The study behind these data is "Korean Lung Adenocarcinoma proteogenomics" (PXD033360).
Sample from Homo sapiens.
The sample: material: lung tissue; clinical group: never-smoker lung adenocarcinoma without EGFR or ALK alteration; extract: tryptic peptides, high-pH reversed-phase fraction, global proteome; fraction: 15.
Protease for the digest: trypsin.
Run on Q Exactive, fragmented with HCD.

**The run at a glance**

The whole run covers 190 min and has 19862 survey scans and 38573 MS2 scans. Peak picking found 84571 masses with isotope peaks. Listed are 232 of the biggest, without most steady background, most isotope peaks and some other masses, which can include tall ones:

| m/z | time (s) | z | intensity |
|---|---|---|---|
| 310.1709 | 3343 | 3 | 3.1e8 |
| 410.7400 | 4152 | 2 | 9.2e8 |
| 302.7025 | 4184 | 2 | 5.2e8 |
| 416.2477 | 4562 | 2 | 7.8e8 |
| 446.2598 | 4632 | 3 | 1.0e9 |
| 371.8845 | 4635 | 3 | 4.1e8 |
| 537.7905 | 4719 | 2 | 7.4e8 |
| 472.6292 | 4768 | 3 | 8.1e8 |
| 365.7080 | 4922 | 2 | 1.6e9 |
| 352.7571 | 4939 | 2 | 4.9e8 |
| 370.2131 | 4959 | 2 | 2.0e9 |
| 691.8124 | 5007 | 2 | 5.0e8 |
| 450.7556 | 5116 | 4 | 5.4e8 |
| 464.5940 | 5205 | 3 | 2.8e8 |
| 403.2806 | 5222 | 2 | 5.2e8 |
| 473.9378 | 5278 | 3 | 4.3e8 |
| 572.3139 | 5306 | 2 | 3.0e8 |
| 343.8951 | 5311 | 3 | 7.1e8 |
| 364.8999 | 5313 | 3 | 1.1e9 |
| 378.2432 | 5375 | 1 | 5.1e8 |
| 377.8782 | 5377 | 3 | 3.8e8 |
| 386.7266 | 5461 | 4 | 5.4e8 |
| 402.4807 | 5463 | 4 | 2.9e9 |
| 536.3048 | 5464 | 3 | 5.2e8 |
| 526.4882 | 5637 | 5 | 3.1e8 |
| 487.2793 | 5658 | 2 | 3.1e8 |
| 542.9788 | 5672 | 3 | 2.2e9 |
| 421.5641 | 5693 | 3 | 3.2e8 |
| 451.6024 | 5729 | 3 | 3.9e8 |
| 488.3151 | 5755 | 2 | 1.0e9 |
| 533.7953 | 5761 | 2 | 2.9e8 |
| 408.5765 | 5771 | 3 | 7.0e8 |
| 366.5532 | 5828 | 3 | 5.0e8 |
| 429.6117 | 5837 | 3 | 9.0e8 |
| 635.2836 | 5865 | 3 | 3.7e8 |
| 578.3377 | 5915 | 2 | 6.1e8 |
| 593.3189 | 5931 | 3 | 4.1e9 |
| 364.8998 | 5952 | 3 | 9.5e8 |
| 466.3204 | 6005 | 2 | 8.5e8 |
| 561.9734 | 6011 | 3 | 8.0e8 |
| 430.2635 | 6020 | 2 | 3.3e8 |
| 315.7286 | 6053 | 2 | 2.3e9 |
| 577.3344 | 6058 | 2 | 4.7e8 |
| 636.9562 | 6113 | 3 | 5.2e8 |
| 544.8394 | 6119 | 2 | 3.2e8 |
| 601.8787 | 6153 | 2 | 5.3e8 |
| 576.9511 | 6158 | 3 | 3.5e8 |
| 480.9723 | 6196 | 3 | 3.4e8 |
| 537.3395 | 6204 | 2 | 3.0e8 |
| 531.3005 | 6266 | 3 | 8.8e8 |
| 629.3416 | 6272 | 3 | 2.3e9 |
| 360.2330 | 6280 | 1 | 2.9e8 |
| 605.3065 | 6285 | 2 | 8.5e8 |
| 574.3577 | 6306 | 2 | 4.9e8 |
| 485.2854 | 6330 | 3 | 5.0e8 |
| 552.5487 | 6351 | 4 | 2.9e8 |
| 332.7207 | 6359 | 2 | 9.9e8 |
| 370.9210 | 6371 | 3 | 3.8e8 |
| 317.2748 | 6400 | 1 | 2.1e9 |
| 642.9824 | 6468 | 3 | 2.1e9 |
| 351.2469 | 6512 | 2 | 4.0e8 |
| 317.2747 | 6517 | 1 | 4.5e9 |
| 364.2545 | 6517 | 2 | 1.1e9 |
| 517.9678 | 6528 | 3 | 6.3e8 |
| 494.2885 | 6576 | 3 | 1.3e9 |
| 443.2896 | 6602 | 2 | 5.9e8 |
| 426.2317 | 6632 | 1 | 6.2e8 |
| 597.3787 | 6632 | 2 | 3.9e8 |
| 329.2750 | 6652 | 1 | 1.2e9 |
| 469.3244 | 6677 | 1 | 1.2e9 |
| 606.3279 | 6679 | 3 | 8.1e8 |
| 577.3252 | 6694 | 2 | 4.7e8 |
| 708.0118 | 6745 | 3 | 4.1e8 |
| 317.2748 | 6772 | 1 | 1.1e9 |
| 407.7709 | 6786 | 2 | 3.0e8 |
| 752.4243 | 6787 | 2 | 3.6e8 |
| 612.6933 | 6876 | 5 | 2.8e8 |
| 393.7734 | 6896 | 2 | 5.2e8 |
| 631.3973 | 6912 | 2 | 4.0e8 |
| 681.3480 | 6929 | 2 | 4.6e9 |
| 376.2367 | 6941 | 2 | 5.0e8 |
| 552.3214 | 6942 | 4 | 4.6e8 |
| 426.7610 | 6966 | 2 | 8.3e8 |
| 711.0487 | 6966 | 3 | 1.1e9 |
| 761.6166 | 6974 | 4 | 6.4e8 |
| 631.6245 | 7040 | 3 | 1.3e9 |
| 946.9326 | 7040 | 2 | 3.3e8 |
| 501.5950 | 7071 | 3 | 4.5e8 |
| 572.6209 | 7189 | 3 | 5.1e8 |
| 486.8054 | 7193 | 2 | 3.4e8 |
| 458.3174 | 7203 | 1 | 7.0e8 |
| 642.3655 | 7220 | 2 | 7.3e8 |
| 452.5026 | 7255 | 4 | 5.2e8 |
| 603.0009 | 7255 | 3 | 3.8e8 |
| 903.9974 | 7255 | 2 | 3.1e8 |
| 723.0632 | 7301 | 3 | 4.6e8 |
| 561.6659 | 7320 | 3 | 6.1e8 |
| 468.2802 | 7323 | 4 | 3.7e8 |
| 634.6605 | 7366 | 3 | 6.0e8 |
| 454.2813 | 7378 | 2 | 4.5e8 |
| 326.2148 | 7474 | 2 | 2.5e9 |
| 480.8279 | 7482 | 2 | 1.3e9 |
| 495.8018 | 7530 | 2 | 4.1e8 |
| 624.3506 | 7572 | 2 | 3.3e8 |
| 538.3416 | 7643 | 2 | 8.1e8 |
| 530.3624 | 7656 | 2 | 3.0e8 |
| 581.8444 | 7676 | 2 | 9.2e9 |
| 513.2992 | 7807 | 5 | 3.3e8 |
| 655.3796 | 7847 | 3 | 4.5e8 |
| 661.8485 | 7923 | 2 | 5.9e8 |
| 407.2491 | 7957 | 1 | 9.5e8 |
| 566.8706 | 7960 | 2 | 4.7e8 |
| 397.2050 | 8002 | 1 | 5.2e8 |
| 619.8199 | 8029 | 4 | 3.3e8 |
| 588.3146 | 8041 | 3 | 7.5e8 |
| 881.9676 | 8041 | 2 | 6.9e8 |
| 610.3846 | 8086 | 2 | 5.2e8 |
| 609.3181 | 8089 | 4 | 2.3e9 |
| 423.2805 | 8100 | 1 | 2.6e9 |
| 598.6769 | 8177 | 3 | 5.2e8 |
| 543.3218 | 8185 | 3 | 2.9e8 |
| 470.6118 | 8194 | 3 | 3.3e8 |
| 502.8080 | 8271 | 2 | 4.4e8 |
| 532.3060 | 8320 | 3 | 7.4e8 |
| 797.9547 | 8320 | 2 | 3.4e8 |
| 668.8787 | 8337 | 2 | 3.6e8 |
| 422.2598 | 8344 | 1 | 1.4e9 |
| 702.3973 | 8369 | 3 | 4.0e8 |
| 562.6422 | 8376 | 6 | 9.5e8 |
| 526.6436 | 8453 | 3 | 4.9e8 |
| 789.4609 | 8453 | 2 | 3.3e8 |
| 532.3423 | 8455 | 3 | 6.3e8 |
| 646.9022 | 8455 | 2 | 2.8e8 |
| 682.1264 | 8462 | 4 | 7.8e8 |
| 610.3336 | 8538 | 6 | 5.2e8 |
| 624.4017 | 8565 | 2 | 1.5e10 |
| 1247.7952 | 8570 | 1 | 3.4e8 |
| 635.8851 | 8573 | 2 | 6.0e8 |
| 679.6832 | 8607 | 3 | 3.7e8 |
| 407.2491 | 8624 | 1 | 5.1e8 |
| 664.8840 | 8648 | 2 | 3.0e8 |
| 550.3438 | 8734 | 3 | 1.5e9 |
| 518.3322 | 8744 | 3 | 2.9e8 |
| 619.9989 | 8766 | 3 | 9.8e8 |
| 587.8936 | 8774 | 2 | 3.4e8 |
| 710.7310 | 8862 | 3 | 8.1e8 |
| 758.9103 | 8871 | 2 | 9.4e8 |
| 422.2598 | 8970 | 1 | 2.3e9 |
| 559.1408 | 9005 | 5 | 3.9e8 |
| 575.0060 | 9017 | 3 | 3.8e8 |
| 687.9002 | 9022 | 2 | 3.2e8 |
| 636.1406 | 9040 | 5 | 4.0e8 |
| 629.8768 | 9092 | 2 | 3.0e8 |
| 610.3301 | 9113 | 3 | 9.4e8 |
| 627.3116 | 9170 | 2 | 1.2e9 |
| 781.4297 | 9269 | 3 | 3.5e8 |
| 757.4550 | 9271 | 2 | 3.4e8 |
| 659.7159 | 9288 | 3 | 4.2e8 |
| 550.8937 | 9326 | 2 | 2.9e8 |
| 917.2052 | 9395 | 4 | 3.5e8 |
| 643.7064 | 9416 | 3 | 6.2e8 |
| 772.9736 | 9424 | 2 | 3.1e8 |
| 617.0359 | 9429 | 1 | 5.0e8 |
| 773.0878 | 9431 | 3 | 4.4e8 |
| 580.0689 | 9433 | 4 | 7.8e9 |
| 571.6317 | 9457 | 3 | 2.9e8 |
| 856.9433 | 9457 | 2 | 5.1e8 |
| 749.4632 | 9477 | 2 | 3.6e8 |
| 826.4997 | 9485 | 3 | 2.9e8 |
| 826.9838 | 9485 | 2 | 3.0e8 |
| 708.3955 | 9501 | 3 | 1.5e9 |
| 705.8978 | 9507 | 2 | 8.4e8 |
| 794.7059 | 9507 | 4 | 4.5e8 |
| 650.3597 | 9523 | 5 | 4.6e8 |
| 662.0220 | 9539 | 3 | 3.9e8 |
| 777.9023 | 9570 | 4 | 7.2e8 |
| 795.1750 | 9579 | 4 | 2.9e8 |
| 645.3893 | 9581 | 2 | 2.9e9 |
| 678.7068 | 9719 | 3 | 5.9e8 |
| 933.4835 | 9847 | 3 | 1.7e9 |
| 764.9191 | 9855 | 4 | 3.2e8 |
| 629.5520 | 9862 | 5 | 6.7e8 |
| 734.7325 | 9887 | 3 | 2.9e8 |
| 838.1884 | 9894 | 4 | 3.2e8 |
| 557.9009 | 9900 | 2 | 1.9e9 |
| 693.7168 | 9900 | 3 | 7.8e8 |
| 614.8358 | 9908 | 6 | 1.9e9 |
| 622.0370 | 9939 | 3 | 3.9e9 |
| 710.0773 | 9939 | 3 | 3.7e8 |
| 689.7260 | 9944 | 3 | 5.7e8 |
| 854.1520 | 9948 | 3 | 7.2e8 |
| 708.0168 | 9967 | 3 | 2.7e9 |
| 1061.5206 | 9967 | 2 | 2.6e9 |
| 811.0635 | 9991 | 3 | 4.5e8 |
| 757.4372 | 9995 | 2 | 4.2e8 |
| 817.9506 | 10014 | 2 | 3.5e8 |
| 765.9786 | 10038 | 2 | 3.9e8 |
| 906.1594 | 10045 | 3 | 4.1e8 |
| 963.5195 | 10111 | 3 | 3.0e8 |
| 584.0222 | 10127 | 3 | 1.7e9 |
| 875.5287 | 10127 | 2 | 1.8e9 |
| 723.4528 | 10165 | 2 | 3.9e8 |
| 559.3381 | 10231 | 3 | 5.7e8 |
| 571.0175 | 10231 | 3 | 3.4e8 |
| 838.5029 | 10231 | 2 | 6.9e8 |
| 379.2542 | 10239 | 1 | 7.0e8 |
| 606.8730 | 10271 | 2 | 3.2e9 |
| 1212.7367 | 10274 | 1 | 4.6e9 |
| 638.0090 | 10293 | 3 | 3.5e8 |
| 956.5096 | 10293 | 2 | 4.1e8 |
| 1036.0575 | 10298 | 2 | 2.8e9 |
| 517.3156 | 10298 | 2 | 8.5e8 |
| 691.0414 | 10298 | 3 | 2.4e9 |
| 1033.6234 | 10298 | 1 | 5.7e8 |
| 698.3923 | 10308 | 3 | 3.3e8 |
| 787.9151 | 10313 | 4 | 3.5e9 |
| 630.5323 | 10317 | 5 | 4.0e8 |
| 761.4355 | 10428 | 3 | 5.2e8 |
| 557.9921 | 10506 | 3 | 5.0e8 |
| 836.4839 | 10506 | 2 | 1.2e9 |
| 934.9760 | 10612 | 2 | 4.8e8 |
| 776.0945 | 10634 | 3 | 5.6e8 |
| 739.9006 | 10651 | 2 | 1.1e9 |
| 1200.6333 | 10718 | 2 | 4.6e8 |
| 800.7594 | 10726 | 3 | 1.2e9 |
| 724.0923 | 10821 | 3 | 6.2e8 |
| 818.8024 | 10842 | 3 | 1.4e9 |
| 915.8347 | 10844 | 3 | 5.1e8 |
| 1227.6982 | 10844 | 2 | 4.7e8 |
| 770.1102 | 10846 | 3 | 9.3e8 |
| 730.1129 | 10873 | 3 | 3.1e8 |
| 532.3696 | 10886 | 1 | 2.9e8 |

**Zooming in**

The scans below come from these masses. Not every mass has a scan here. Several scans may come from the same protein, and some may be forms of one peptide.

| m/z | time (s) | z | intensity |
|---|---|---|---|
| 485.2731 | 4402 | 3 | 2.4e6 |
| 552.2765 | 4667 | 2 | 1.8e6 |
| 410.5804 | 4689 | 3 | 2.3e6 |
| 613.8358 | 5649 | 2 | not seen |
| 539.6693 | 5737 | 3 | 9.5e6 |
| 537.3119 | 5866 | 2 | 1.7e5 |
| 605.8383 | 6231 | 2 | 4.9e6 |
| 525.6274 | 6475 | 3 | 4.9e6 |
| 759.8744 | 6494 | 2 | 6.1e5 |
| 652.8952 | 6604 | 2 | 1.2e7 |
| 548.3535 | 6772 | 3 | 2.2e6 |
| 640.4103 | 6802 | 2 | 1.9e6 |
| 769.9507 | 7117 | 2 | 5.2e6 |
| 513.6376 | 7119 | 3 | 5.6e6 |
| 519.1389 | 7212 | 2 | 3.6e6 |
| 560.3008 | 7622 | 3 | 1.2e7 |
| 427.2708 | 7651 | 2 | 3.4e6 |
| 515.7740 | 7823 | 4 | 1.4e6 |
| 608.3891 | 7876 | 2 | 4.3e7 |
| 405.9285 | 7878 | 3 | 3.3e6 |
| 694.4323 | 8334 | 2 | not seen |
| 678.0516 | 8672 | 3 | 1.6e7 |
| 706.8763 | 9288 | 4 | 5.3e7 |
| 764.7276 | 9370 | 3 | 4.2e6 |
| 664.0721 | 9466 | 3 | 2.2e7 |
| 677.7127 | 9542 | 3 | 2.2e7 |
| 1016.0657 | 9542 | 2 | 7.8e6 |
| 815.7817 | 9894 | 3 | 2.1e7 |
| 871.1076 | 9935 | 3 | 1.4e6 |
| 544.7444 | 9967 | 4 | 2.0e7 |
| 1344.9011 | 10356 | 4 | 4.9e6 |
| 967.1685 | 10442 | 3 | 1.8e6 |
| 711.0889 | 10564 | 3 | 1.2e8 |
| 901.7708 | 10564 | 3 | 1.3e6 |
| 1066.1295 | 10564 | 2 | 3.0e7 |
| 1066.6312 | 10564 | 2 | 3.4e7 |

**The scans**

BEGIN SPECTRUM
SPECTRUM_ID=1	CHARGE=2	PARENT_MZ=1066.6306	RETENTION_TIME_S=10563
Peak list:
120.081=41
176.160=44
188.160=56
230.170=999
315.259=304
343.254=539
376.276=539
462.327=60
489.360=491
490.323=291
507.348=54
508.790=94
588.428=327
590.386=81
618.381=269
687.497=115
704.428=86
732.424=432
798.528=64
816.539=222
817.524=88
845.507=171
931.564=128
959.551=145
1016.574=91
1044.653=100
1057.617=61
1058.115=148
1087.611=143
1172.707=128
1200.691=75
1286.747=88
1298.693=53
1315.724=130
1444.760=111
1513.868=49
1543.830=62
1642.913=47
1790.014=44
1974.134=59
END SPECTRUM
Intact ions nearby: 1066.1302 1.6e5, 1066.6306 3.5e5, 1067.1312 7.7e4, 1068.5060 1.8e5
Ions assigned: immonium F (120.08) | intact tag (230.17) | a1 (315.26) | b1 (343.25) | y1 (376.28) | a2 (462.33) | y2 (489.36) | b2 (490.32) | y3 (588.43) | a3 (590.39) | b3 (618.38) | y4 (687.50) | a4 (704.43) | b4 (732.42) | y5-H2O (798.53) | y5 (816.54) | b5 (845.51) | y6 (931.56) | b6 (959.55) | b7 (1016.57) | y7 (1044.65) | precursor-NH3(2+) (1057.62) | precursor-NH3(2+) 13C (1058.12) | b8 (1087.61) | y9 (1172.71) | b9 (1200.69) | y10 (1286.75) | b10-NH3 (1298.69) | b10 (1315.72) | b11 (1444.76) | y12 (1513.87) | b12 (1543.83) | b13 (1642.91)
Likeliest peptide: (tmt)-IFQNLNGALDEVVLK(tmt) selected as M+1 0.99

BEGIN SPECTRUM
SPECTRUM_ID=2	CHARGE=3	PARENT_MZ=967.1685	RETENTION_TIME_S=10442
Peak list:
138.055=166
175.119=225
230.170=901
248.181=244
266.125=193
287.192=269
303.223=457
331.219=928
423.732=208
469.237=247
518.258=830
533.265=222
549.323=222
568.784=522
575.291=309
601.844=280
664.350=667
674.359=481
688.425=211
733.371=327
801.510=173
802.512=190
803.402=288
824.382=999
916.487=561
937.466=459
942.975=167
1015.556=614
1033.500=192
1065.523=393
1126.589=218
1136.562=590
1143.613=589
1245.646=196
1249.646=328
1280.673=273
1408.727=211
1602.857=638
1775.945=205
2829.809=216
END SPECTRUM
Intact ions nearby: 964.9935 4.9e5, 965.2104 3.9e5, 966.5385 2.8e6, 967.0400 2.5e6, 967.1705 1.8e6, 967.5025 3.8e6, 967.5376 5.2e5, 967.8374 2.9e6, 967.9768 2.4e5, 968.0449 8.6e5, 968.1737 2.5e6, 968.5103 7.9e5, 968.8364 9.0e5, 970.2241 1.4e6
Ions assigned: y1 (175.12) | intact tag (230.17) | int QH (266.13) | a1 (303.22) | b1 (331.22) | b3 (549.32) | y6 (575.29) | b4 (664.35) | y7 (674.36) | y8 (803.40) | b5 (824.38) | y9 (916.49) | b6 (937.47) | b14(2+) (942.98) | y10 (1015.56) | b7 (1065.52) | y11-NH3 (1126.59) | b8 (1136.56) | y11 (1143.61) | b9 (1249.65) | y12 (1280.67) | y13 (1408.73)
Likeliest peptide: (tmt)-TFADC(cam)IQALLEQHQVLEVGGNTAR 0.99

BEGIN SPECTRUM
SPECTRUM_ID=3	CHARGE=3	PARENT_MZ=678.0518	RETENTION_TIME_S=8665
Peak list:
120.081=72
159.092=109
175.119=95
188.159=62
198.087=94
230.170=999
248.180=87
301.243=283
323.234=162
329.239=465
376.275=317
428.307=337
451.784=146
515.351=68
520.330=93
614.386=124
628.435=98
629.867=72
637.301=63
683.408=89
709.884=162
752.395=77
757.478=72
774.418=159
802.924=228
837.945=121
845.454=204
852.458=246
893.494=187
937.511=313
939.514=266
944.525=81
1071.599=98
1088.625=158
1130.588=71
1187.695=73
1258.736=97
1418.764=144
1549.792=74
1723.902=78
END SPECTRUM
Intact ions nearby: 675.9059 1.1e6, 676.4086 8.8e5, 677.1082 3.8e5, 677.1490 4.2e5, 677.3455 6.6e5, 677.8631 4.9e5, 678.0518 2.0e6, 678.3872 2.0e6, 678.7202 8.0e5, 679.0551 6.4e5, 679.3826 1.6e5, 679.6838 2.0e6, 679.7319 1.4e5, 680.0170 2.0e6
Ions assigned: immonium W (159.09) | intact tag (230.17) | a1 (301.24) | y3(2+) (323.23) | b1 (329.24) | y1 (376.28) | b2 (428.31) | y5(2+) (451.78) | y2-NH3 (515.35) | b3 (614.39) | y3-NH3 (628.44) | y9(2+) (629.87) | y10(2+) (709.88) | y4-NH3 (757.48) | b4 (774.42) | y11(2+) (802.92) | b5 (845.45) | y12(2+) (852.46) | b6 (944.53) | y7-NH3 (1071.60) | y7 (1088.63) | b8 (1130.59) | y8 (1187.70) | y9 (1258.74) | y10 (1418.76)
Likeliest peptide: (tmt)-VVWC(cam)AVGEQELRK(tmt) 0.99

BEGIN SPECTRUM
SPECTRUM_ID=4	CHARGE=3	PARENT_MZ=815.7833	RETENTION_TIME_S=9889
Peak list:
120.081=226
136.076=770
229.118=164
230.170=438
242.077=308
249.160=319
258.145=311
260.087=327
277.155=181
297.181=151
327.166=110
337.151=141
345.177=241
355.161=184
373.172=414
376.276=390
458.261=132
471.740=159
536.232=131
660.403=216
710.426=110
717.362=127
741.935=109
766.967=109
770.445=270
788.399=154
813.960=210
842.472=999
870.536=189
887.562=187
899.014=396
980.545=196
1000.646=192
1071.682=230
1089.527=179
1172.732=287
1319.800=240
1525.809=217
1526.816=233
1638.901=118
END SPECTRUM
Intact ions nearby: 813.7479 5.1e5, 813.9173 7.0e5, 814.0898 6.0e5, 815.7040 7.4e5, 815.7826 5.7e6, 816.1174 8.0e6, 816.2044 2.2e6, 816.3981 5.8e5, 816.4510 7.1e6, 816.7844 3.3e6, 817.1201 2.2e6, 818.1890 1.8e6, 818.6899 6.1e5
Ions assigned: immonium F (120.08) | immonium Y (136.08) | b2 (229.12) | intact tag (230.17) | int DSG-H2O (242.08) | int LY-CO (249.16) | int SGL (258.15) | int DSG (260.09) | int LY (277.16) | a4 (345.18) | b4-H2O (355.16) | b4 (373.17) | y1 (376.28) | y9(2+) (660.40) | y10(2+) (741.94) | y11(2+) (770.45) | y12(2+) (813.96) | y13(2+) (842.47) | y5-NH3 (870.54) | y5 (887.56) | y14(2+) (899.01) | y15(2+) (980.55) | y6 (1000.65) | y7 (1071.68) | y8 (1172.73) | y9 (1319.80)
Likeliest peptide: IDSGLYLGSGYFTAIQNLRK(tmt) 0.99

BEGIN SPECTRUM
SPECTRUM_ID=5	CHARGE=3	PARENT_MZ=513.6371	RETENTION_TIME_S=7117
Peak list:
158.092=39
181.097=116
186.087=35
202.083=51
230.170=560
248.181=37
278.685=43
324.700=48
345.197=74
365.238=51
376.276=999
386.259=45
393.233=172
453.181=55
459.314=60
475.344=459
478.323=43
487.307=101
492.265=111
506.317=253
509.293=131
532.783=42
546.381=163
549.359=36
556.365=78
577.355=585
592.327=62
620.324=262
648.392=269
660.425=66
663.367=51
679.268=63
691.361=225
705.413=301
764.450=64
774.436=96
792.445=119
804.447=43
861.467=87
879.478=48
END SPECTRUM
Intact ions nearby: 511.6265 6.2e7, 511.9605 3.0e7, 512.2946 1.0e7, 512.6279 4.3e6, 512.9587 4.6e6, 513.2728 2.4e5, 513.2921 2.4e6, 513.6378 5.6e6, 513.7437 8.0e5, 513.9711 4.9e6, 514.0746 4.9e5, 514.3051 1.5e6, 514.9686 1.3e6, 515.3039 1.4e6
Ions assigned: int NA-CO (158.09) | int NA (186.09) | int SN (202.08) | intact tag (230.17) | y9(3+) (345.20) | a1 (365.24) | y1 (376.28) | b1 (393.23) | y2 (475.34) | a2 (478.32) | b2 (506.32) | y3 (546.38) | a3 (549.36) | b3 (577.36) | b4 (648.39) | y4 (660.43) | b5 (705.41) | a6 (764.45) | b6-H2O (774.44) | b6 (792.45) | b7-H2O (861.47) | b7 (879.48)
Likeliest peptide: (tmt)-YLAAGSSNAVK(tmt) 0.99

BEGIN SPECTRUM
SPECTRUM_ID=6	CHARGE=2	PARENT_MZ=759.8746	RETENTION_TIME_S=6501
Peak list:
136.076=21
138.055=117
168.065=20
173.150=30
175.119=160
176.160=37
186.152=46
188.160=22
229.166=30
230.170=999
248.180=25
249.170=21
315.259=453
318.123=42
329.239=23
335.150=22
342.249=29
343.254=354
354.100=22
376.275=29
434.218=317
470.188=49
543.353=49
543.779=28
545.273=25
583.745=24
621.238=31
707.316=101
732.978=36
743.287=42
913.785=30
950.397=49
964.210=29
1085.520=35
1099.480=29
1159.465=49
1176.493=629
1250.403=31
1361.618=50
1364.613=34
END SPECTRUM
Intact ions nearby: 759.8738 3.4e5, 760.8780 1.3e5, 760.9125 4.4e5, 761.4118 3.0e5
Ions assigned: y1 (175.12) | intact tag (230.17) | a1 (315.26) | y2-NH3 (318.12) | y2 (335.15) | b1 (343.25) | y3 (434.22) | int PENE (470.19) | y6 (707.32) | y8 (950.40) | b8 (1085.52) | y10-NH3 (1159.47) | y10 (1176.49)
Likeliest peptide: (tmt)-IPENESADVC(cam)R 0.99

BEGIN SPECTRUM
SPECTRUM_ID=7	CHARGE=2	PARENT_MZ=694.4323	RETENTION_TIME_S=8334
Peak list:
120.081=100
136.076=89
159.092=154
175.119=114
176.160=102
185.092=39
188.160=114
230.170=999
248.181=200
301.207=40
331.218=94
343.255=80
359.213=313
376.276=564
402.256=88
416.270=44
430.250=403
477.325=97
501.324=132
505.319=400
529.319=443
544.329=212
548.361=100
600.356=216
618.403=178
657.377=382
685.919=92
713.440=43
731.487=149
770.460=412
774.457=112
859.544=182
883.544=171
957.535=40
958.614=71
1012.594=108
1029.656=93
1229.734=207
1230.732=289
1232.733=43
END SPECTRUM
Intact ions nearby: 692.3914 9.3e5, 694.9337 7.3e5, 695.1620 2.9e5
Ions assigned: intact tag (230.17) | a1 (331.22) | b1 (359.21) | y1 (376.28) | y2 (505.32) | y3 (618.40) | b4 (657.38) | precursor-NH3(2+) (685.92) | y4 (731.49) | b5 (770.46) | b6 (883.54) | b7 (1012.59) | y7 (1029.66)
Likeliest peptide: (tmt)-ENLAILEK(tmt) 0.75

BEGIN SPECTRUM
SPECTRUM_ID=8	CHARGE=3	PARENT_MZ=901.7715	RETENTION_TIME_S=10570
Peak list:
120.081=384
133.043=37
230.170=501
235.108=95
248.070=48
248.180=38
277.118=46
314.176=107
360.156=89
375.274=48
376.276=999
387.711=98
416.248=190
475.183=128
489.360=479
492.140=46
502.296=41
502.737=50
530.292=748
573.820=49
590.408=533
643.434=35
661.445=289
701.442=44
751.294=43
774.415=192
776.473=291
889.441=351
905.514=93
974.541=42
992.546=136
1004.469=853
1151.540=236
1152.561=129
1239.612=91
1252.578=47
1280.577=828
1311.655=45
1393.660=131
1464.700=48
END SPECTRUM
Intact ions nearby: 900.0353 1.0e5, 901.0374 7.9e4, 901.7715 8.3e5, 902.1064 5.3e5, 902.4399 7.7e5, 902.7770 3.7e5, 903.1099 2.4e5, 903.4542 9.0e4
Ions assigned: immonium F (120.08) | immonium C(cam) (133.04) | intact tag (230.17) | int SC(cam) (248.07) | int FE (277.12) | int PFD (360.16) | y1 (376.28) | b1 (416.25) | int PFDD (475.18) | y2 (489.36) | int C(cam)SED (492.14) | a2 (502.30) | b2 (530.29) | y3 (590.41) | y4-H2O (643.43) | y4 (661.45) | int PFDDFE (751.29) | b4 (774.42) | y5 (776.47) | b5 (889.44) | y6 (905.51) | y7-H2O (974.54) | y7 (992.55) | b6 (1004.47) | b7 (1151.54) | y9 (1239.61) | a8 (1252.58) | b8 (1280.58) | b9 (1393.66) | b10 (1464.70)
Likeliest peptide: (tmt)-WNPFDDFEIASC(cam)SEDATIK(tmt) 0.99

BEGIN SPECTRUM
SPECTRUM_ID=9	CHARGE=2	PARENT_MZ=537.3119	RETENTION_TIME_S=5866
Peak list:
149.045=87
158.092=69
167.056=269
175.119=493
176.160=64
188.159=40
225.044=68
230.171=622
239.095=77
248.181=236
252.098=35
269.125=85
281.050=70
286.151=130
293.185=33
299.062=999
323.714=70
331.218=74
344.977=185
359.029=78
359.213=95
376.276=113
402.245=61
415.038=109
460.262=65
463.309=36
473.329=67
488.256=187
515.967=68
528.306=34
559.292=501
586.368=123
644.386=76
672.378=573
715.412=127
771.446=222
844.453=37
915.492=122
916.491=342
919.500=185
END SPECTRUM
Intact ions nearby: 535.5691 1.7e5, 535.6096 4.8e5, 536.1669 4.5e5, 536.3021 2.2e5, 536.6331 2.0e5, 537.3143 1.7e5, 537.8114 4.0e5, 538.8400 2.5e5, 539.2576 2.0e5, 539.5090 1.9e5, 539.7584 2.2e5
Ions assigned: y1-NH3 (158.09) | y1 (175.12) | intact tag (230.17) | y2-NH3 (286.15) | a1 (331.22) | b1 (359.21) | y3 (402.25) | a2 (460.26) | b2 (488.26) | precursor-H2O(2+) (528.31) | b3 (559.29) | y5 (586.37) | a4 (644.39) | b4 (672.38) | y6 (715.41) | b5 (771.45)
Likeliest peptide: (tmt)-EEALVQR 0.98

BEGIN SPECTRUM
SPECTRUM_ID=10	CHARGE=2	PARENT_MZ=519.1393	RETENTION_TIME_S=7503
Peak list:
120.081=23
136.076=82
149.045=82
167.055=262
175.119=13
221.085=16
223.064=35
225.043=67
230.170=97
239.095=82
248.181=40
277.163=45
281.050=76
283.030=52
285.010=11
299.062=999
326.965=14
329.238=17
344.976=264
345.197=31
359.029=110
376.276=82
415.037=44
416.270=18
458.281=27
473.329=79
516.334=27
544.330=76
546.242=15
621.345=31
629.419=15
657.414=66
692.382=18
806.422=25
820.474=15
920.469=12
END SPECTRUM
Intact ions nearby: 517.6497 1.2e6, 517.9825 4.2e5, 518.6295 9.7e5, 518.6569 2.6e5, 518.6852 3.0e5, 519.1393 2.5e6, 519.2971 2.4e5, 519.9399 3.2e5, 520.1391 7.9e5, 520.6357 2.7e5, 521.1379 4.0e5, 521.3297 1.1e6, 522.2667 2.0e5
Ions assigned: -
Likeliest peptide: no peptide assigned

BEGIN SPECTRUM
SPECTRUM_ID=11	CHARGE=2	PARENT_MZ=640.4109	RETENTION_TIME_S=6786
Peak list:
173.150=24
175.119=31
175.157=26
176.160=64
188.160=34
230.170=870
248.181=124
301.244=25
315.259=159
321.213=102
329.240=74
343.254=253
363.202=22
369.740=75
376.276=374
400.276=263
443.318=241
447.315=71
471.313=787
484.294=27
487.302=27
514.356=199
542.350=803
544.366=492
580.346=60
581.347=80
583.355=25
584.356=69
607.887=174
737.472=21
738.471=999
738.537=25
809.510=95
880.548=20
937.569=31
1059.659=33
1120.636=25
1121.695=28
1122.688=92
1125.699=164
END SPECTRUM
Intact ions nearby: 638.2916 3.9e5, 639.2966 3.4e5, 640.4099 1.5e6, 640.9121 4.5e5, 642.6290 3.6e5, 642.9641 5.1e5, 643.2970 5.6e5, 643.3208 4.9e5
Ions assigned: intact tag (230.17) | a1 (315.26) | y4(2+) (321.21) | b1 (343.25) | int APPP (363.20) | y5(2+) (369.74) | y1 (376.28) | b2 (400.28) | a3 (443.32) | y2 (447.32) | b3 (471.31) | a4 (514.36) | b4 (542.35) | y3 (544.37) | y5 (738.47) | y6 (809.51) | y7 (880.55) | y8 (937.57)
Likeliest peptide: (tmt)-LGAAPPPAK(tmt) 0.99

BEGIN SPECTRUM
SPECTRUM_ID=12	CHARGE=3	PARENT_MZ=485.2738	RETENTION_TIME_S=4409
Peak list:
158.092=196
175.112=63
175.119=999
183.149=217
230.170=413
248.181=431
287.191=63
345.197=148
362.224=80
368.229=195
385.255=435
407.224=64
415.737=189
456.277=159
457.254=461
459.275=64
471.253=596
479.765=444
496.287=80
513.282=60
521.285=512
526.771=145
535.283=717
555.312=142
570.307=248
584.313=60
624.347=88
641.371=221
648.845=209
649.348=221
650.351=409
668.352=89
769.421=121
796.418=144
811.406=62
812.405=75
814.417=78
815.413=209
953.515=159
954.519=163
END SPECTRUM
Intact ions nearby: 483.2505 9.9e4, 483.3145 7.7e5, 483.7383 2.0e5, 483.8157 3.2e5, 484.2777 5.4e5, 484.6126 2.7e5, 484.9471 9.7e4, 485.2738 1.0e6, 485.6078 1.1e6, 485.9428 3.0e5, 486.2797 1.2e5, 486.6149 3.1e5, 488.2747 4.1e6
Ions assigned: y1-NH3 (158.09) | y1 (175.12) | intact tag (230.17) | b1 (345.20) | y3-NH3 (368.23) | y3 (385.26) | b5(2+) (407.22) | b6(2+) (471.25) | y4-NH3 (496.29) | b7-NH3(2+) (526.77) | b7(2+) (535.28) | y9(2+) (555.31) | y5-NH3 (624.35) | y5 (641.37) | b4-NH3 (668.35) | b5-NH3 (796.42) | y8 (953.52) | y8 13C (954.52)
Likeliest peptide: (tmt)-DRPSQQQPLR 0.99

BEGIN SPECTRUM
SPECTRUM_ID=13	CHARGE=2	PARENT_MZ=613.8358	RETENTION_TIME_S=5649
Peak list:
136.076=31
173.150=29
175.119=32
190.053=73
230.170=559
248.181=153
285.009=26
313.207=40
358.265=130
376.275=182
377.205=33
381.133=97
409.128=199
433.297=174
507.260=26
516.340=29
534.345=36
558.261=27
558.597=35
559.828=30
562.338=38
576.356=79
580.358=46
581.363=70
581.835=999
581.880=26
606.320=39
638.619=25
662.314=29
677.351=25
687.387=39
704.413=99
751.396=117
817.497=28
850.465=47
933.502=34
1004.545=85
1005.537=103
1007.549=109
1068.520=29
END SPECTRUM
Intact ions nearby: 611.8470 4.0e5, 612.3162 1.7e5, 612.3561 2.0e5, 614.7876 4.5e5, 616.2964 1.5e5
Ions assigned: intact tag (230.17) | y1-H2O (358.27) | y1 (376.28) | b1 (377.21) | y2 (433.30) | y3 (534.35) | precursor-CH4SO(2+) (581.84) | y4-NH3 (677.35) | y5 (751.40) | y6 (850.47)
Likeliest peptide: (tmt)-M(ox)VGC(cam)TGK(tmt) 0.99

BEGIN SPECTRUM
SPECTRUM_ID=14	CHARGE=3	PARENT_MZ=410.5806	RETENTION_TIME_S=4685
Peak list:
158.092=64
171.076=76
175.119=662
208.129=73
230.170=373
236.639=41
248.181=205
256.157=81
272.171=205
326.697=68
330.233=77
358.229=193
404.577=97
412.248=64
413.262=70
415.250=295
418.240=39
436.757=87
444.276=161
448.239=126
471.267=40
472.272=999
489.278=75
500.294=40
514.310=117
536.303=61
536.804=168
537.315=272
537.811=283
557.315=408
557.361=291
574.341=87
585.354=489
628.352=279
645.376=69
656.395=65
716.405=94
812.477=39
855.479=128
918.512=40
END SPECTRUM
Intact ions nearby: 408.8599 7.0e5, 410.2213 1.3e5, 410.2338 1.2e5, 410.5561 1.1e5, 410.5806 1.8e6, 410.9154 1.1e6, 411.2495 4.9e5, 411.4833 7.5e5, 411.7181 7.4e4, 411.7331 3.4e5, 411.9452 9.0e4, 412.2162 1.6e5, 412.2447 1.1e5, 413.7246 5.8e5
Ions assigned: y1-NH3 (158.09) | y1 (175.12) | intact tag (230.17) | a1 (330.23) | b1 (358.23) | precursor-H2O(3+) (404.58) | y3-NH3 (413.26) | b2 (415.25) | y9(2+) (436.76) | a3 (444.28) | b3 (472.27) | y4-NH3 (500.29) | y5-NH3 (557.32) | a4 (557.36) | y5 (574.34) | b4 (585.35) | y6-NH3 (628.35) | y6 (645.38) | b5 (656.40) | y9-NH3 (855.48)
Likeliest peptide: (tmt)-QGGLAGSVRR 0.99

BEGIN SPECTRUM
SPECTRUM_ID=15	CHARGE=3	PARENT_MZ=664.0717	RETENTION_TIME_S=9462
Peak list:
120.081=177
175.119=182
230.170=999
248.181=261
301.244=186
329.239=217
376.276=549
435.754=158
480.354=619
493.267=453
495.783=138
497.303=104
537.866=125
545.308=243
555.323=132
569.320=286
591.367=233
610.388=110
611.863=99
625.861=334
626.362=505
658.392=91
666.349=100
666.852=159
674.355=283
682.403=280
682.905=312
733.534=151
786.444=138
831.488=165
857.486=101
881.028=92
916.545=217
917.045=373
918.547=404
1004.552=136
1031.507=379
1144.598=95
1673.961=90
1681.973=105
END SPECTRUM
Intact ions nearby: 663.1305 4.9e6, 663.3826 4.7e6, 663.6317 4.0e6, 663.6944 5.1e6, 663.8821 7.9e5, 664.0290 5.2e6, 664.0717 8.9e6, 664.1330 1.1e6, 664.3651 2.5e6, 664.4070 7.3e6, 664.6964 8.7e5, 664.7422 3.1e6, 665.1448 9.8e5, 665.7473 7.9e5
Ions assigned: intact tag (230.17) | a1 (301.24) | b1 (329.24) | y1 (376.28) | y4(2+) (480.35) | y5(2+) (537.87) | b3 (545.31) | precursor-NH3(3+) (658.39) | b4 (674.36) | y2 (733.53) | y10(2+) (831.49) | b7 (1031.51) | b8 (1144.60)
Likeliest peptide: (tmt)-VSEEIEDIIK(tmt)K(tmt) 0.99

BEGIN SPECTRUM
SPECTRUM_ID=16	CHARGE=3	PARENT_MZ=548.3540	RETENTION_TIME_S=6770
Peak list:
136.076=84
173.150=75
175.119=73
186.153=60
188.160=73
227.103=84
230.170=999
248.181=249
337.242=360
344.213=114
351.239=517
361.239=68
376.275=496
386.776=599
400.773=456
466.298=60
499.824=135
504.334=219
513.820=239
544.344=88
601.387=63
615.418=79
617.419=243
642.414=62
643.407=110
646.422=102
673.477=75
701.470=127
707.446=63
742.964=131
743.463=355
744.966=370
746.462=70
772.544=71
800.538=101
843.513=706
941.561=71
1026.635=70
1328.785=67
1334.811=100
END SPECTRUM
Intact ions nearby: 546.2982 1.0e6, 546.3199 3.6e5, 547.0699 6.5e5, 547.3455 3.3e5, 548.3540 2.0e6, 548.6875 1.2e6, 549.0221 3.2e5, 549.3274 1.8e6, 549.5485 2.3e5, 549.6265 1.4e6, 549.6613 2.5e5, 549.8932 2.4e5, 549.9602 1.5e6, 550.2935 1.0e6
Ions assigned: int PE (227.10) | intact tag (230.17) | b1 (344.21) | b2(2+) (351.24) | y1 (376.28) | b3(2+) (400.77) | y2 (504.33) | b5(2+) (513.82) | y3 (617.42) | a2 (673.48) | b2 (701.47) | y4 (746.46) | a3 (772.54) | b3 (800.54) | y5 (843.51) | b5 (1026.64)
Likeliest peptide: (tmt)-NK(tmt)VPELQK(tmt) 0.99

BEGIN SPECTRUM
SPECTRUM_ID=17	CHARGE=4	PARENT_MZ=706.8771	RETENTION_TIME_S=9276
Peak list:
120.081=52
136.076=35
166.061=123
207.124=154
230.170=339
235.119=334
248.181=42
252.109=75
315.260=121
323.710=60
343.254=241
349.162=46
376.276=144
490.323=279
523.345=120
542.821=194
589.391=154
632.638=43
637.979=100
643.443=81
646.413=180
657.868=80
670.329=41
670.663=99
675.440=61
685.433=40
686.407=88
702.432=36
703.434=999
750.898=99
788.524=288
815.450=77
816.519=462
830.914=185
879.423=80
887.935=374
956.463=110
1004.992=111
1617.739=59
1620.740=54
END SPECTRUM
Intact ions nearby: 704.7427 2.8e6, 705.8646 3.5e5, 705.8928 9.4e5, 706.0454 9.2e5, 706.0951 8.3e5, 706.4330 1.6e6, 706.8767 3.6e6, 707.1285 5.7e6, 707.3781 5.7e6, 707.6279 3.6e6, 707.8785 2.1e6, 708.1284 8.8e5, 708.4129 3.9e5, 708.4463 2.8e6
Ions assigned: immonium F (120.08) | immonium Y (136.08) | int PH-CO (207.12) | intact tag (230.17) | int PH (235.12) | int HN (252.11) | a1 (315.26) | b1 (343.25) | int PHN (349.16) | y1 (376.28) | b2 (490.32) | y2 (523.35) | y6(2+) (542.82) | b3 (589.39) | y13(3+) (637.98) | b4 (646.41) | y8(2+) (657.87) | y14(3+) (670.33) | a5 (675.44) | y3 (686.41) | b5 (703.43) | y10(2+) (750.90) | a6 (788.52) | y4 (815.45) | b6 (816.52) | y11(2+) (830.91) | y12-NH3(2+) (879.42) | y12(2+) (887.94) | y13(2+) (956.46) | y14(2+) (1004.99)
Likeliest peptide: (tmt)-IFVGGIPHNC(cam)GETELREYFK(tmt) 0.99

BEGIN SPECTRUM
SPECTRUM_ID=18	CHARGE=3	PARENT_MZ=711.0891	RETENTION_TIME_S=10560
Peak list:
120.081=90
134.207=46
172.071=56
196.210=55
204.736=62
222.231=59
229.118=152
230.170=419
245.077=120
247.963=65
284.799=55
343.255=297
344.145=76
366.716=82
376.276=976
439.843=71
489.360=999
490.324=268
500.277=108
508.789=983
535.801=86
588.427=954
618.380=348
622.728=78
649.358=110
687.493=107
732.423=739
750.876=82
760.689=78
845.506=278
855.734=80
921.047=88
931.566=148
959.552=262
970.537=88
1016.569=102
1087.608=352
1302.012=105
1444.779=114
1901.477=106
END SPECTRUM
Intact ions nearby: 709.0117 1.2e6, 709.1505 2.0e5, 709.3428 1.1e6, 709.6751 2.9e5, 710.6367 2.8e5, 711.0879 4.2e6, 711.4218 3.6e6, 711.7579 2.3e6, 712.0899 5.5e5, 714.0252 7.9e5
Ions assigned: immonium F (120.08) | int NG (172.07) | int LD (229.12) | intact tag (230.17) | int DE (245.08) | b1 (343.26) | int DEV (344.15) | y1 (376.28) | y2 (489.36) | b2 (490.32) | y3 (588.43) | b3 (618.38) | y4 (687.49) | b4 (732.42) | b5 (845.51) | y6 (931.57) | b6 (959.55) | b7 (1016.57) | b8 (1087.61)
Likeliest peptide: (tmt)-IFQNLNGALDEVVLK(tmt) 0.99

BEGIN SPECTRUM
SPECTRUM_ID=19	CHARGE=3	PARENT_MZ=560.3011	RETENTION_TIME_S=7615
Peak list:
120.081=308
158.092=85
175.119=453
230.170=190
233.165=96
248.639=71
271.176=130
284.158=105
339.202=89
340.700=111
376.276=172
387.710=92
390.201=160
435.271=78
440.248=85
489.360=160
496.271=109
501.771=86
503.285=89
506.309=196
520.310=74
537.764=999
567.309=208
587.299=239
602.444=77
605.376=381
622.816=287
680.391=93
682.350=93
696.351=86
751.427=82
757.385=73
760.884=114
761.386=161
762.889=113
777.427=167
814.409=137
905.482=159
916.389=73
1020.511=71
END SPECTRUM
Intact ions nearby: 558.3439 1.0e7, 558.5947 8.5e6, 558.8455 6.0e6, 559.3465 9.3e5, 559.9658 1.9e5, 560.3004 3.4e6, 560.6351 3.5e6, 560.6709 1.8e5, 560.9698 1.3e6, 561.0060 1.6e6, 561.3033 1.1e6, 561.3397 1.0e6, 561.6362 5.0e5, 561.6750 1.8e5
Ions assigned: immonium F (120.08) | y1-NH3 (158.09) | y1 (175.12) | intact tag (230.17) | y2-NH3 (271.18) | b4(2+) (387.71) | b1 (390.20) | y3 (435.27) | b2 (503.29) | y4 (506.31) | b8(2+) (537.76) | b9(2+) (587.30) | y5 (605.38) | b10(2+) (622.82) | b11(2+) (696.35) | b4-NH3 (757.39) | y7 (777.43) | b5-NH3 (814.41) | y9 (905.48) | y10 (1020.51)
Likeliest peptide: (tmt)-C(cam)LRDGAGDVAFIR 0.99
Looks chimeric with: (tmt)-EHALAQAELLK(tmt) (3+, m/z 561.01): y1 (376.28) | y2 (489.36) | b2 (496.27) | b3 (567.31) | y3 (602.44) | b4 (680.39) | b5 (751.43)

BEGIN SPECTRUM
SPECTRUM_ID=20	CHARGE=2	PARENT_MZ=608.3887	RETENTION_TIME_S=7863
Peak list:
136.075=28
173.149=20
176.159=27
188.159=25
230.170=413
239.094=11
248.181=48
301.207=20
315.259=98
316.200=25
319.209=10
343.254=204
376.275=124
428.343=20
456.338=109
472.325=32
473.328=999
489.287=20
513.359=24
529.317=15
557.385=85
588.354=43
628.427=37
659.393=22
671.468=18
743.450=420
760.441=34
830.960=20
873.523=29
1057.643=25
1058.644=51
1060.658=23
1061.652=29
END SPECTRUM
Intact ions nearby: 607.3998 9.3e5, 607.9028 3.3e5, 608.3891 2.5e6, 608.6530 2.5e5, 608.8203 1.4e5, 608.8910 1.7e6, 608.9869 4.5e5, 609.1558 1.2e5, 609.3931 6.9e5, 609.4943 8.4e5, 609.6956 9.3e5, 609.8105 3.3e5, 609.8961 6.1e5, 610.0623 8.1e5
Ions assigned: intact tag (230.17) | a1 (315.26) | b1 (343.25) | y1 (376.28) | a2 (428.34) | b2 (456.34) | y2 (473.33) | b3 (557.39) | y3 (588.35) | b4 (628.43) | y4 (659.39) | b5 (743.45) | y5 (760.44) | y6 (873.52)
Likeliest peptide: (tmt)-LLTADPK(tmt) 0.50 or (tmt)-IITADPK(tmt) 0.50

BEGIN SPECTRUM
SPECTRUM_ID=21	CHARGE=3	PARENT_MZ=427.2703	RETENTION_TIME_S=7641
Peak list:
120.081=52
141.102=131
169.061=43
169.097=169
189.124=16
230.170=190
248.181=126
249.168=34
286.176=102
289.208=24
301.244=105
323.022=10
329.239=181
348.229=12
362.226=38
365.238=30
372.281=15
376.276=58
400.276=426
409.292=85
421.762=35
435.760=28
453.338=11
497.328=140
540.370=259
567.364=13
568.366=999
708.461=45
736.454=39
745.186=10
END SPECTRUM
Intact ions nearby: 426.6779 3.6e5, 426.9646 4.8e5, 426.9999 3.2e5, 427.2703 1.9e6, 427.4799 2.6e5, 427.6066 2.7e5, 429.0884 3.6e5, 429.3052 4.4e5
Ions assigned: -
Likeliest peptide: unidentified

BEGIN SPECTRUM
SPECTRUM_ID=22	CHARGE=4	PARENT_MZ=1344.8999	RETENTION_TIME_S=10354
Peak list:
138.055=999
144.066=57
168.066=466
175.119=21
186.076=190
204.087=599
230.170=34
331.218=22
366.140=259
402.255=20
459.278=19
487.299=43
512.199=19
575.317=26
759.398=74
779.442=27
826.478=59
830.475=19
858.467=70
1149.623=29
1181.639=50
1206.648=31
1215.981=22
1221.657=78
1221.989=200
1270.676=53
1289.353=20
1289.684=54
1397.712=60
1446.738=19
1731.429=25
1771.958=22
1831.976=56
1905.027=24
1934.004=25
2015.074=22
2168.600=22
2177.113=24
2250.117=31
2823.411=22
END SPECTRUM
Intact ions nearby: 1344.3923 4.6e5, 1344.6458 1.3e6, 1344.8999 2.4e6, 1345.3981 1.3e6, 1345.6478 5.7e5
Ions assigned: HexNAc fragment (138.06) | HexNAc fragment (144.07) | HexNAc-2H2O (168.07) | y1 (175.12) | HexNAc-H2O (186.08) | HexNAc (204.09) | intact tag (230.17) | b1 (331.22) | HexHexNAc (366.14) | b2 (402.26) | b3 (459.28) | y5 (487.30) | HexHexNAcFuc (512.20) | y11(2+) (575.32) | b5 (759.40) | y8 (826.48) | a6 (830.48) | b6 (858.47) | y11 (1149.62) | y12 (1206.65) | Y1(3+) (1221.66) | Y1(3+) 13C (1221.99) | Y2(3+) (1289.35) | y13-H2O (1289.68) | Y1(2+) (1831.98)
Likeliest peptide: (tmt)-TAGWNVPIGTLRPFLNWTGPPEPIEAAVAR carrying about 1915 Da of N-glycan of unsettled composition, taking the precursor as the M+2 isotope peak 0.90

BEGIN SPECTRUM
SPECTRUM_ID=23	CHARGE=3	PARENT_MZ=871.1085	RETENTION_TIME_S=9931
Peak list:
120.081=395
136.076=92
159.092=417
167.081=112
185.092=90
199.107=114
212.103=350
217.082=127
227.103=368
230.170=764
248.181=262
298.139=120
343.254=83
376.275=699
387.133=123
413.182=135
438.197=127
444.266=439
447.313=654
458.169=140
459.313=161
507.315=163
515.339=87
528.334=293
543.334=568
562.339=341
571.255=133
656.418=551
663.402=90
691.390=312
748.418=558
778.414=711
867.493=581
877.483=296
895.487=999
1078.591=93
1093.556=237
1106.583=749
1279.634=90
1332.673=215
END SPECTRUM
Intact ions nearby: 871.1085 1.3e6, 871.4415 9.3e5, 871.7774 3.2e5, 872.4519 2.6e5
Ions assigned: immonium F (120.08) | immonium Y (136.08) | immonium W (159.09) | int PE-CO (199.11) | int PN (212.10) | int SE (217.08) | int PE (227.10) | intact tag (230.17) | b1 (343.25) | y1 (376.28) | int PEW (413.18) | int PNPE (438.20) | y2 (447.31) | b3 (528.33) | y3 (562.34) | a4 (663.40) | b4 (691.39) | b5 (748.42) | y5 (778.41) | a6 (867.49) | y6 (877.48) | b6 (895.49) | a8 (1078.59) | y8 (1093.56) | b8 (1106.58) | y9 (1279.63) | b10 (1332.67)
Likeliest peptide: (tmt)-LGQYGFPNPEWSEVSEDAK(tmt) 0.99

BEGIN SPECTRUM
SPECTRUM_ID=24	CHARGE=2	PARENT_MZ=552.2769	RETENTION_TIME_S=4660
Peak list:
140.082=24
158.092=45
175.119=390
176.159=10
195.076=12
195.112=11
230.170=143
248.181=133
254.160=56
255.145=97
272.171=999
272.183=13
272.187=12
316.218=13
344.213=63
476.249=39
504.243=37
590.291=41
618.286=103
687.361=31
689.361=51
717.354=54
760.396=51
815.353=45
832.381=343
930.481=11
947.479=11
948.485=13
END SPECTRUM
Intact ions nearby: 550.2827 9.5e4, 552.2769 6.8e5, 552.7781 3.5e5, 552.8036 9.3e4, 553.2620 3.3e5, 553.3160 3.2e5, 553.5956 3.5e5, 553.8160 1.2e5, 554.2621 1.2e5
Ions assigned: y1-NH3 (158.09) | y1 (175.12) | intact tag (230.17) | y2-H2O (254.16) | y2-NH3 (255.15) | y2 (272.17) | a1 (316.22) | b1 (344.21) | a2 (476.25) | b2 (504.24) | a3 (590.29) | b3 (618.29) | a4 (689.36) | b4 (717.35) | b5-NH3 (815.35) | b5 (832.38)
Likeliest peptide: (tmt)-NC(cam)NVDPR 0.99

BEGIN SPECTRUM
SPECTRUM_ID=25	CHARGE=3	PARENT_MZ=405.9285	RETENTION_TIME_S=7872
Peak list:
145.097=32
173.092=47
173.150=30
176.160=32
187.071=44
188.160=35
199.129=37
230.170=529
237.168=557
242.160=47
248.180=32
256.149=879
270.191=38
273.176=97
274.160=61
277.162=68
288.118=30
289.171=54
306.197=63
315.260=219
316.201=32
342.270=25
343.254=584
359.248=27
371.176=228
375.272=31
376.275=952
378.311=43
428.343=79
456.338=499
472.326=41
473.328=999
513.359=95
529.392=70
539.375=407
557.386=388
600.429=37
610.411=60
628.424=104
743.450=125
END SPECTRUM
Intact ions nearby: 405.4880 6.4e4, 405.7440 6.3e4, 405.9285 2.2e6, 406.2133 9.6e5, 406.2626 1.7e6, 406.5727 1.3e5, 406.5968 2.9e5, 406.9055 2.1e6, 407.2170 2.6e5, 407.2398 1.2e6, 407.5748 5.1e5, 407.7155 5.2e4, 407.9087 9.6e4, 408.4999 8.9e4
Ions assigned: int TA-CO (145.10) | int TA (173.09) | int AD (187.07) | intact tag (230.17) | y2(2+) (237.17) | int TAD (288.12) | a1 (315.26) | b1 (343.25) | y1-NH3 (359.25) | y1 (376.28) | a2 (428.34) | b2 (456.34) | y2 (473.33) | a3 (529.39) | b3-H2O (539.38) | b3 (557.39) | a4 (600.43) | b4-H2O (610.41) | b4 (628.42) | b5 (743.45)
Likeliest peptide: (tmt)-LLTADPK(tmt) 0.50 or (tmt)-IITADPK(tmt) 0.50

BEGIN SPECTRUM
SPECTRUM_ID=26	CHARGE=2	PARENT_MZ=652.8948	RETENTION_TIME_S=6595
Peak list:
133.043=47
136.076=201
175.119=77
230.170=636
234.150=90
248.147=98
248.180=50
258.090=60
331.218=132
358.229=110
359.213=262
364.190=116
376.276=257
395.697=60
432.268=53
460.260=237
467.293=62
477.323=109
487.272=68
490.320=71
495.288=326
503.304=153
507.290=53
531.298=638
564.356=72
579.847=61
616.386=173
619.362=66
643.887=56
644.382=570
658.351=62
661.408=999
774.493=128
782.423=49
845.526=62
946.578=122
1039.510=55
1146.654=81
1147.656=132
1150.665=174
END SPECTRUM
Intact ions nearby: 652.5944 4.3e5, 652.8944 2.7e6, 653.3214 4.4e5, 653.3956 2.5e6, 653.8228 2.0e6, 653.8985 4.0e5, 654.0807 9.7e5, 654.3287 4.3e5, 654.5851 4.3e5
Ions assigned: intact tag (230.17) | a1 (331.22) | b1 (359.21) | y1 (376.28) | a2 (432.27) | b2 (460.26) | y2 (477.32) | a3 (503.30) | b3 (531.30) | y3 (564.36) | a4 (616.39) | precursor-H2O(2+) (643.89) | b4 (644.38) | y4 (661.41) | y5 (774.49) | y6 (845.53) | y7 (946.58)
Likeliest peptide: (tmt)-ETALPSTK(tmt) 0.99
Looks chimeric with: (tmt)-GAHYC(cam)VPC(cam)YENK(tmt) (3+, m/z 652.66): b2 (358.23) | y2 (490.32) | b3 (495.29) | y3 (619.36) | b4 (658.35) | y4 (782.42) | y6 (1039.51)

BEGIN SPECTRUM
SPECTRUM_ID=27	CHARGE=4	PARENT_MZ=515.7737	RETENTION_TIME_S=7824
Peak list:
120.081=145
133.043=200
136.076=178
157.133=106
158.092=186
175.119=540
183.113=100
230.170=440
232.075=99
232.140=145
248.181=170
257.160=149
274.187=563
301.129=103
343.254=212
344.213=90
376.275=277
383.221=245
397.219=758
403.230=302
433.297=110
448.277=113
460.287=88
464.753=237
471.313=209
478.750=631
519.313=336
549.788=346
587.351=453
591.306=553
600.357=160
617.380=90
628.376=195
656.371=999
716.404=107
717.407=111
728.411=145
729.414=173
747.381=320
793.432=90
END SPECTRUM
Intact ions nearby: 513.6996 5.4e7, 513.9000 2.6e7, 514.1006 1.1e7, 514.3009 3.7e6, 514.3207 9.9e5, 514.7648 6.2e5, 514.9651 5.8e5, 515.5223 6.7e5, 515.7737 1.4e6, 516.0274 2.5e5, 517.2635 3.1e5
Ions assigned: immonium F (120.08) | immonium C(cam) (133.04) | immonium Y (136.08) | y1-NH3 (158.09) | y1 (175.12) | intact tag (230.17) | int C(cam)A (232.08) | y2-NH3 (257.16) | y2 (274.19) | int HY (301.13) | b5(2+) (397.22) | y3 (403.23) | b2 (448.28) | b6(2+) (478.75) | b3 (519.31) | b8(2+) (549.79) | y5 (587.35) | b9-H2O(2+) (591.31) | a4 (628.38) | b4 (656.37) | y6 (747.38) | b5 (793.43)
Likeliest peptide: (tmt)-FAAHHYAATLC(cam)ALEVR selected as M+1 0.99

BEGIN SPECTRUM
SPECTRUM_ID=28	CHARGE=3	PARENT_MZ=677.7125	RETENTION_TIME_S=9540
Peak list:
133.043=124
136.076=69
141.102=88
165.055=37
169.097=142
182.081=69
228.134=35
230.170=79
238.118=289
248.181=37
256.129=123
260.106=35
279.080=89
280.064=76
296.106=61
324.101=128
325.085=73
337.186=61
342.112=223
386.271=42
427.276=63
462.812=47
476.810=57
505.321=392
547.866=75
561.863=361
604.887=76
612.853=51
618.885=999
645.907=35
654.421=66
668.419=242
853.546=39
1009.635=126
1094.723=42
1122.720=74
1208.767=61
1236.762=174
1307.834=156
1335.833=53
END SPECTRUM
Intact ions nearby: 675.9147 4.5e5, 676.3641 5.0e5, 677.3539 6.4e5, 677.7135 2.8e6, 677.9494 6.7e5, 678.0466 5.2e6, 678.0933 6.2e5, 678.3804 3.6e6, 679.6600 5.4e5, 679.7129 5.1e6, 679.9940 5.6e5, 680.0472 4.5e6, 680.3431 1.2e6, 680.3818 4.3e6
Ions assigned: immonium C(cam) (133.04) | immonium Y (136.08) | int PA-CO (141.10) | int PA (169.10) | y1 (182.08) | int LN (228.13) | intact tag (230.17) | int PAS-H2O (238.12) | int PAS (256.13) | int VC(cam) (260.11) | y2-H2O (324.10) | y2 (342.11) | b1 (386.27) | b6(2+) (427.28) | b7(2+) (476.81) | b8(2+) (505.32) | b9(2+) (561.86) | b10(2+) (618.89) | b11(2+) (668.42) | b6 (853.55) | b8 (1009.64) | a9 (1094.72) | b9 (1122.72) | a10 (1208.77) | b10 (1236.76) | a11 (1307.83) | b11 (1335.83)
Likeliest peptide: (tmt)-RPLVASVGLNVPASVC(cam)Y 0.99

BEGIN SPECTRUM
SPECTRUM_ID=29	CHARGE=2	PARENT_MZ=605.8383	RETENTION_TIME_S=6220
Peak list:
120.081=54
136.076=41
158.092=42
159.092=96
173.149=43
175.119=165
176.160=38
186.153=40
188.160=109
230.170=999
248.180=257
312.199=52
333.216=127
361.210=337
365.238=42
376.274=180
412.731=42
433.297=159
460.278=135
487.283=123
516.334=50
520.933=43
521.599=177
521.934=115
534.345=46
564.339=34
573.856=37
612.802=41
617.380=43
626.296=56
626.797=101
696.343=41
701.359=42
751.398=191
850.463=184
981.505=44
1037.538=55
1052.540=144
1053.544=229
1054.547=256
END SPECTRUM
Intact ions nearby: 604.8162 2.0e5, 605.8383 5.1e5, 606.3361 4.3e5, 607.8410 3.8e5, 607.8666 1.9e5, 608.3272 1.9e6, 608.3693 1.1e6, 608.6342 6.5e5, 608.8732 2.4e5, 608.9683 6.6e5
Against scan 13, this peptide measures about 15.99 Da lighter. The peaks in common include that scan's y1, y2, y3, y5 and y6. Shifted by that mass: that scan's b1 to 361.21.
Ions assigned: intact tag (230.17) | a1 (333.22) | b1 (361.21) | y1 (376.27) | y2 (433.30) | b2 (460.28) | y3-H2O (516.33) | y3 (534.35) | y5 (751.40) | y6 (850.46)
Likeliest peptide: (tmt)-MVGC(cam)TGK(tmt) 0.95

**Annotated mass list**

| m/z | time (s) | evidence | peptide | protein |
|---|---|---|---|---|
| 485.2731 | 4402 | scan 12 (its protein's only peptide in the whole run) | (tmt)-DRPSQQQPLR | CSNK1G1 (rests on one peptide) |
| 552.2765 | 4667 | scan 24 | (tmt)-NC(cam)NVDPR | CDC37L1 |
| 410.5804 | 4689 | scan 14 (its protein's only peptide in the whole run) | (tmt)-QGGLAGSVRR | CAVIN3 (rests on one peptide) |
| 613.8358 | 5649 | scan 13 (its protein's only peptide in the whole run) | (tmt)-M(ox)VGC(cam)TGK(tmt) | PCMT1 (rests on one peptide) |
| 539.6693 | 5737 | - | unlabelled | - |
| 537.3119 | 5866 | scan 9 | (tmt)-EEALVQR | CDC37L1 |
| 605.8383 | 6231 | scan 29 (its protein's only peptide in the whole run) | (tmt)-MVGC(cam)TGK(tmt) | PCMT1 (rests on one peptide) |
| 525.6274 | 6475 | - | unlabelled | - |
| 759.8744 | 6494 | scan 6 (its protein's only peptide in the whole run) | (tmt)-IPENESADVC(cam)R | PLXNC1 (rests on one peptide) |
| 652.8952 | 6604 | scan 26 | (tmt)-ETALPSTK(tmt) | FIP1L1 |
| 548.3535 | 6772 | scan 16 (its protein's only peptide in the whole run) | (tmt)-NK(tmt)VPELQK(tmt) | COX7A2L (rests on one peptide) |
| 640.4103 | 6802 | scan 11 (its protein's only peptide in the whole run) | (tmt)-LGAAPPPAK(tmt) | VPS18 (rests on one peptide) |
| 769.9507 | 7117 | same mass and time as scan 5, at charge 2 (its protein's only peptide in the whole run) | (tmt)-YLAAGSSNAVK(tmt) | RABL3 (rests on one peptide) |
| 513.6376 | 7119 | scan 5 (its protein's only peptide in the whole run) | (tmt)-YLAAGSSNAVK(tmt) | RABL3 (rests on one peptide) |
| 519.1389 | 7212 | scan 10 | unlabelled | - |
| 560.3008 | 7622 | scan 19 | (tmt)-C(cam)LRDGAGDVAFIR | LTF |
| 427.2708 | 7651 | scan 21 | unlabelled | - |
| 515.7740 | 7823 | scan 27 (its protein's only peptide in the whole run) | (tmt)-FAAHHYAATLC(cam)ALEVR selected as M+1 | FBXL8 (rests on one peptide) |
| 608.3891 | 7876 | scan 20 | (tmt)-LLTADPK(tmt) (I or L uncertain) | SUCLG2 (or a close relative) |
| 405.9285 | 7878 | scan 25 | (tmt)-LLTADPK(tmt) (I or L uncertain) | SUCLG2 (or a close relative) |
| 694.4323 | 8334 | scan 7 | (tmt)-ENLAILEK(tmt) (uncertain) | - |
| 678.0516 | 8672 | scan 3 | (tmt)-VVWC(cam)AVGEQELRK(tmt) | LTF |
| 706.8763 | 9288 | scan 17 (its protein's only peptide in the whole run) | (tmt)-IFVGGIPHNC(cam)GETELREYFK(tmt) | DAZAP1 (rests on one peptide) |
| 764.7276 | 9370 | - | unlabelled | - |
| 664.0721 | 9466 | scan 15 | (tmt)-VSEEIEDIIK(tmt)K(tmt) | GGCT |
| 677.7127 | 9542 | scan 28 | (tmt)-RPLVASVGLNVPASVC(cam)Y | UQCRFS1 (or a close relative) |
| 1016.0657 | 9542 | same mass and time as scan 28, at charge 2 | (tmt)-RPLVASVGLNVPASVC(cam)Y | UQCRFS1 (or a close relative) |
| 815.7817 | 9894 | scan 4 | IDSGLYLGSGYFTAIQNLRK(tmt) | LTF |
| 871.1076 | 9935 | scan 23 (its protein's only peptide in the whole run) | (tmt)-LGQYGFPNPEWSEVSEDAK(tmt) | MAPKAPK3 (rests on one peptide) |
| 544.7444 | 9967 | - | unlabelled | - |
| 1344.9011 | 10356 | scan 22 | (tmt)-TAGWNVPIGTLRPFLNWTGPPEPIEAAVAR plus an N-glycan near 1915 Da; its composition is open, taking the precursor as the M+2 isotope peak | LTF |
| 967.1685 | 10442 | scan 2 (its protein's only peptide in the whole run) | (tmt)-TFADC(cam)IQALLEQHQVLEVGGNTAR | GTF3C1 (rests on one peptide) |
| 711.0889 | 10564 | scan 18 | (tmt)-IFQNLNGALDEVVLK(tmt) | PLOD3 |
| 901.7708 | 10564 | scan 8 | (tmt)-WNPFDDFEIASC(cam)SEDATIK(tmt) | CORO2A |
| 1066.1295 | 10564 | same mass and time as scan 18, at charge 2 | (tmt)-IFQNLNGALDEVVLK(tmt) | PLOD3 |
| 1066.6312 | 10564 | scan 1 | (tmt)-IFQNLNGALDEVVLK(tmt) selected as M+1 | PLOD3 |

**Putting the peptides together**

- Scans 3, 4, 19 and 22: 4 peptides of Lactotransferrin (LTF, P02788). These scans cover residues 141-170, 217-229, 333-352 and 364-376 of its 710 residues.
- Scans 9 and 24: 2 peptides of Hsp90 co-chaperone Cdc37-like 1 (CDC37L1, Q7L3B6). These scans cover residues 114-120 and 232-238 of its 337 residues.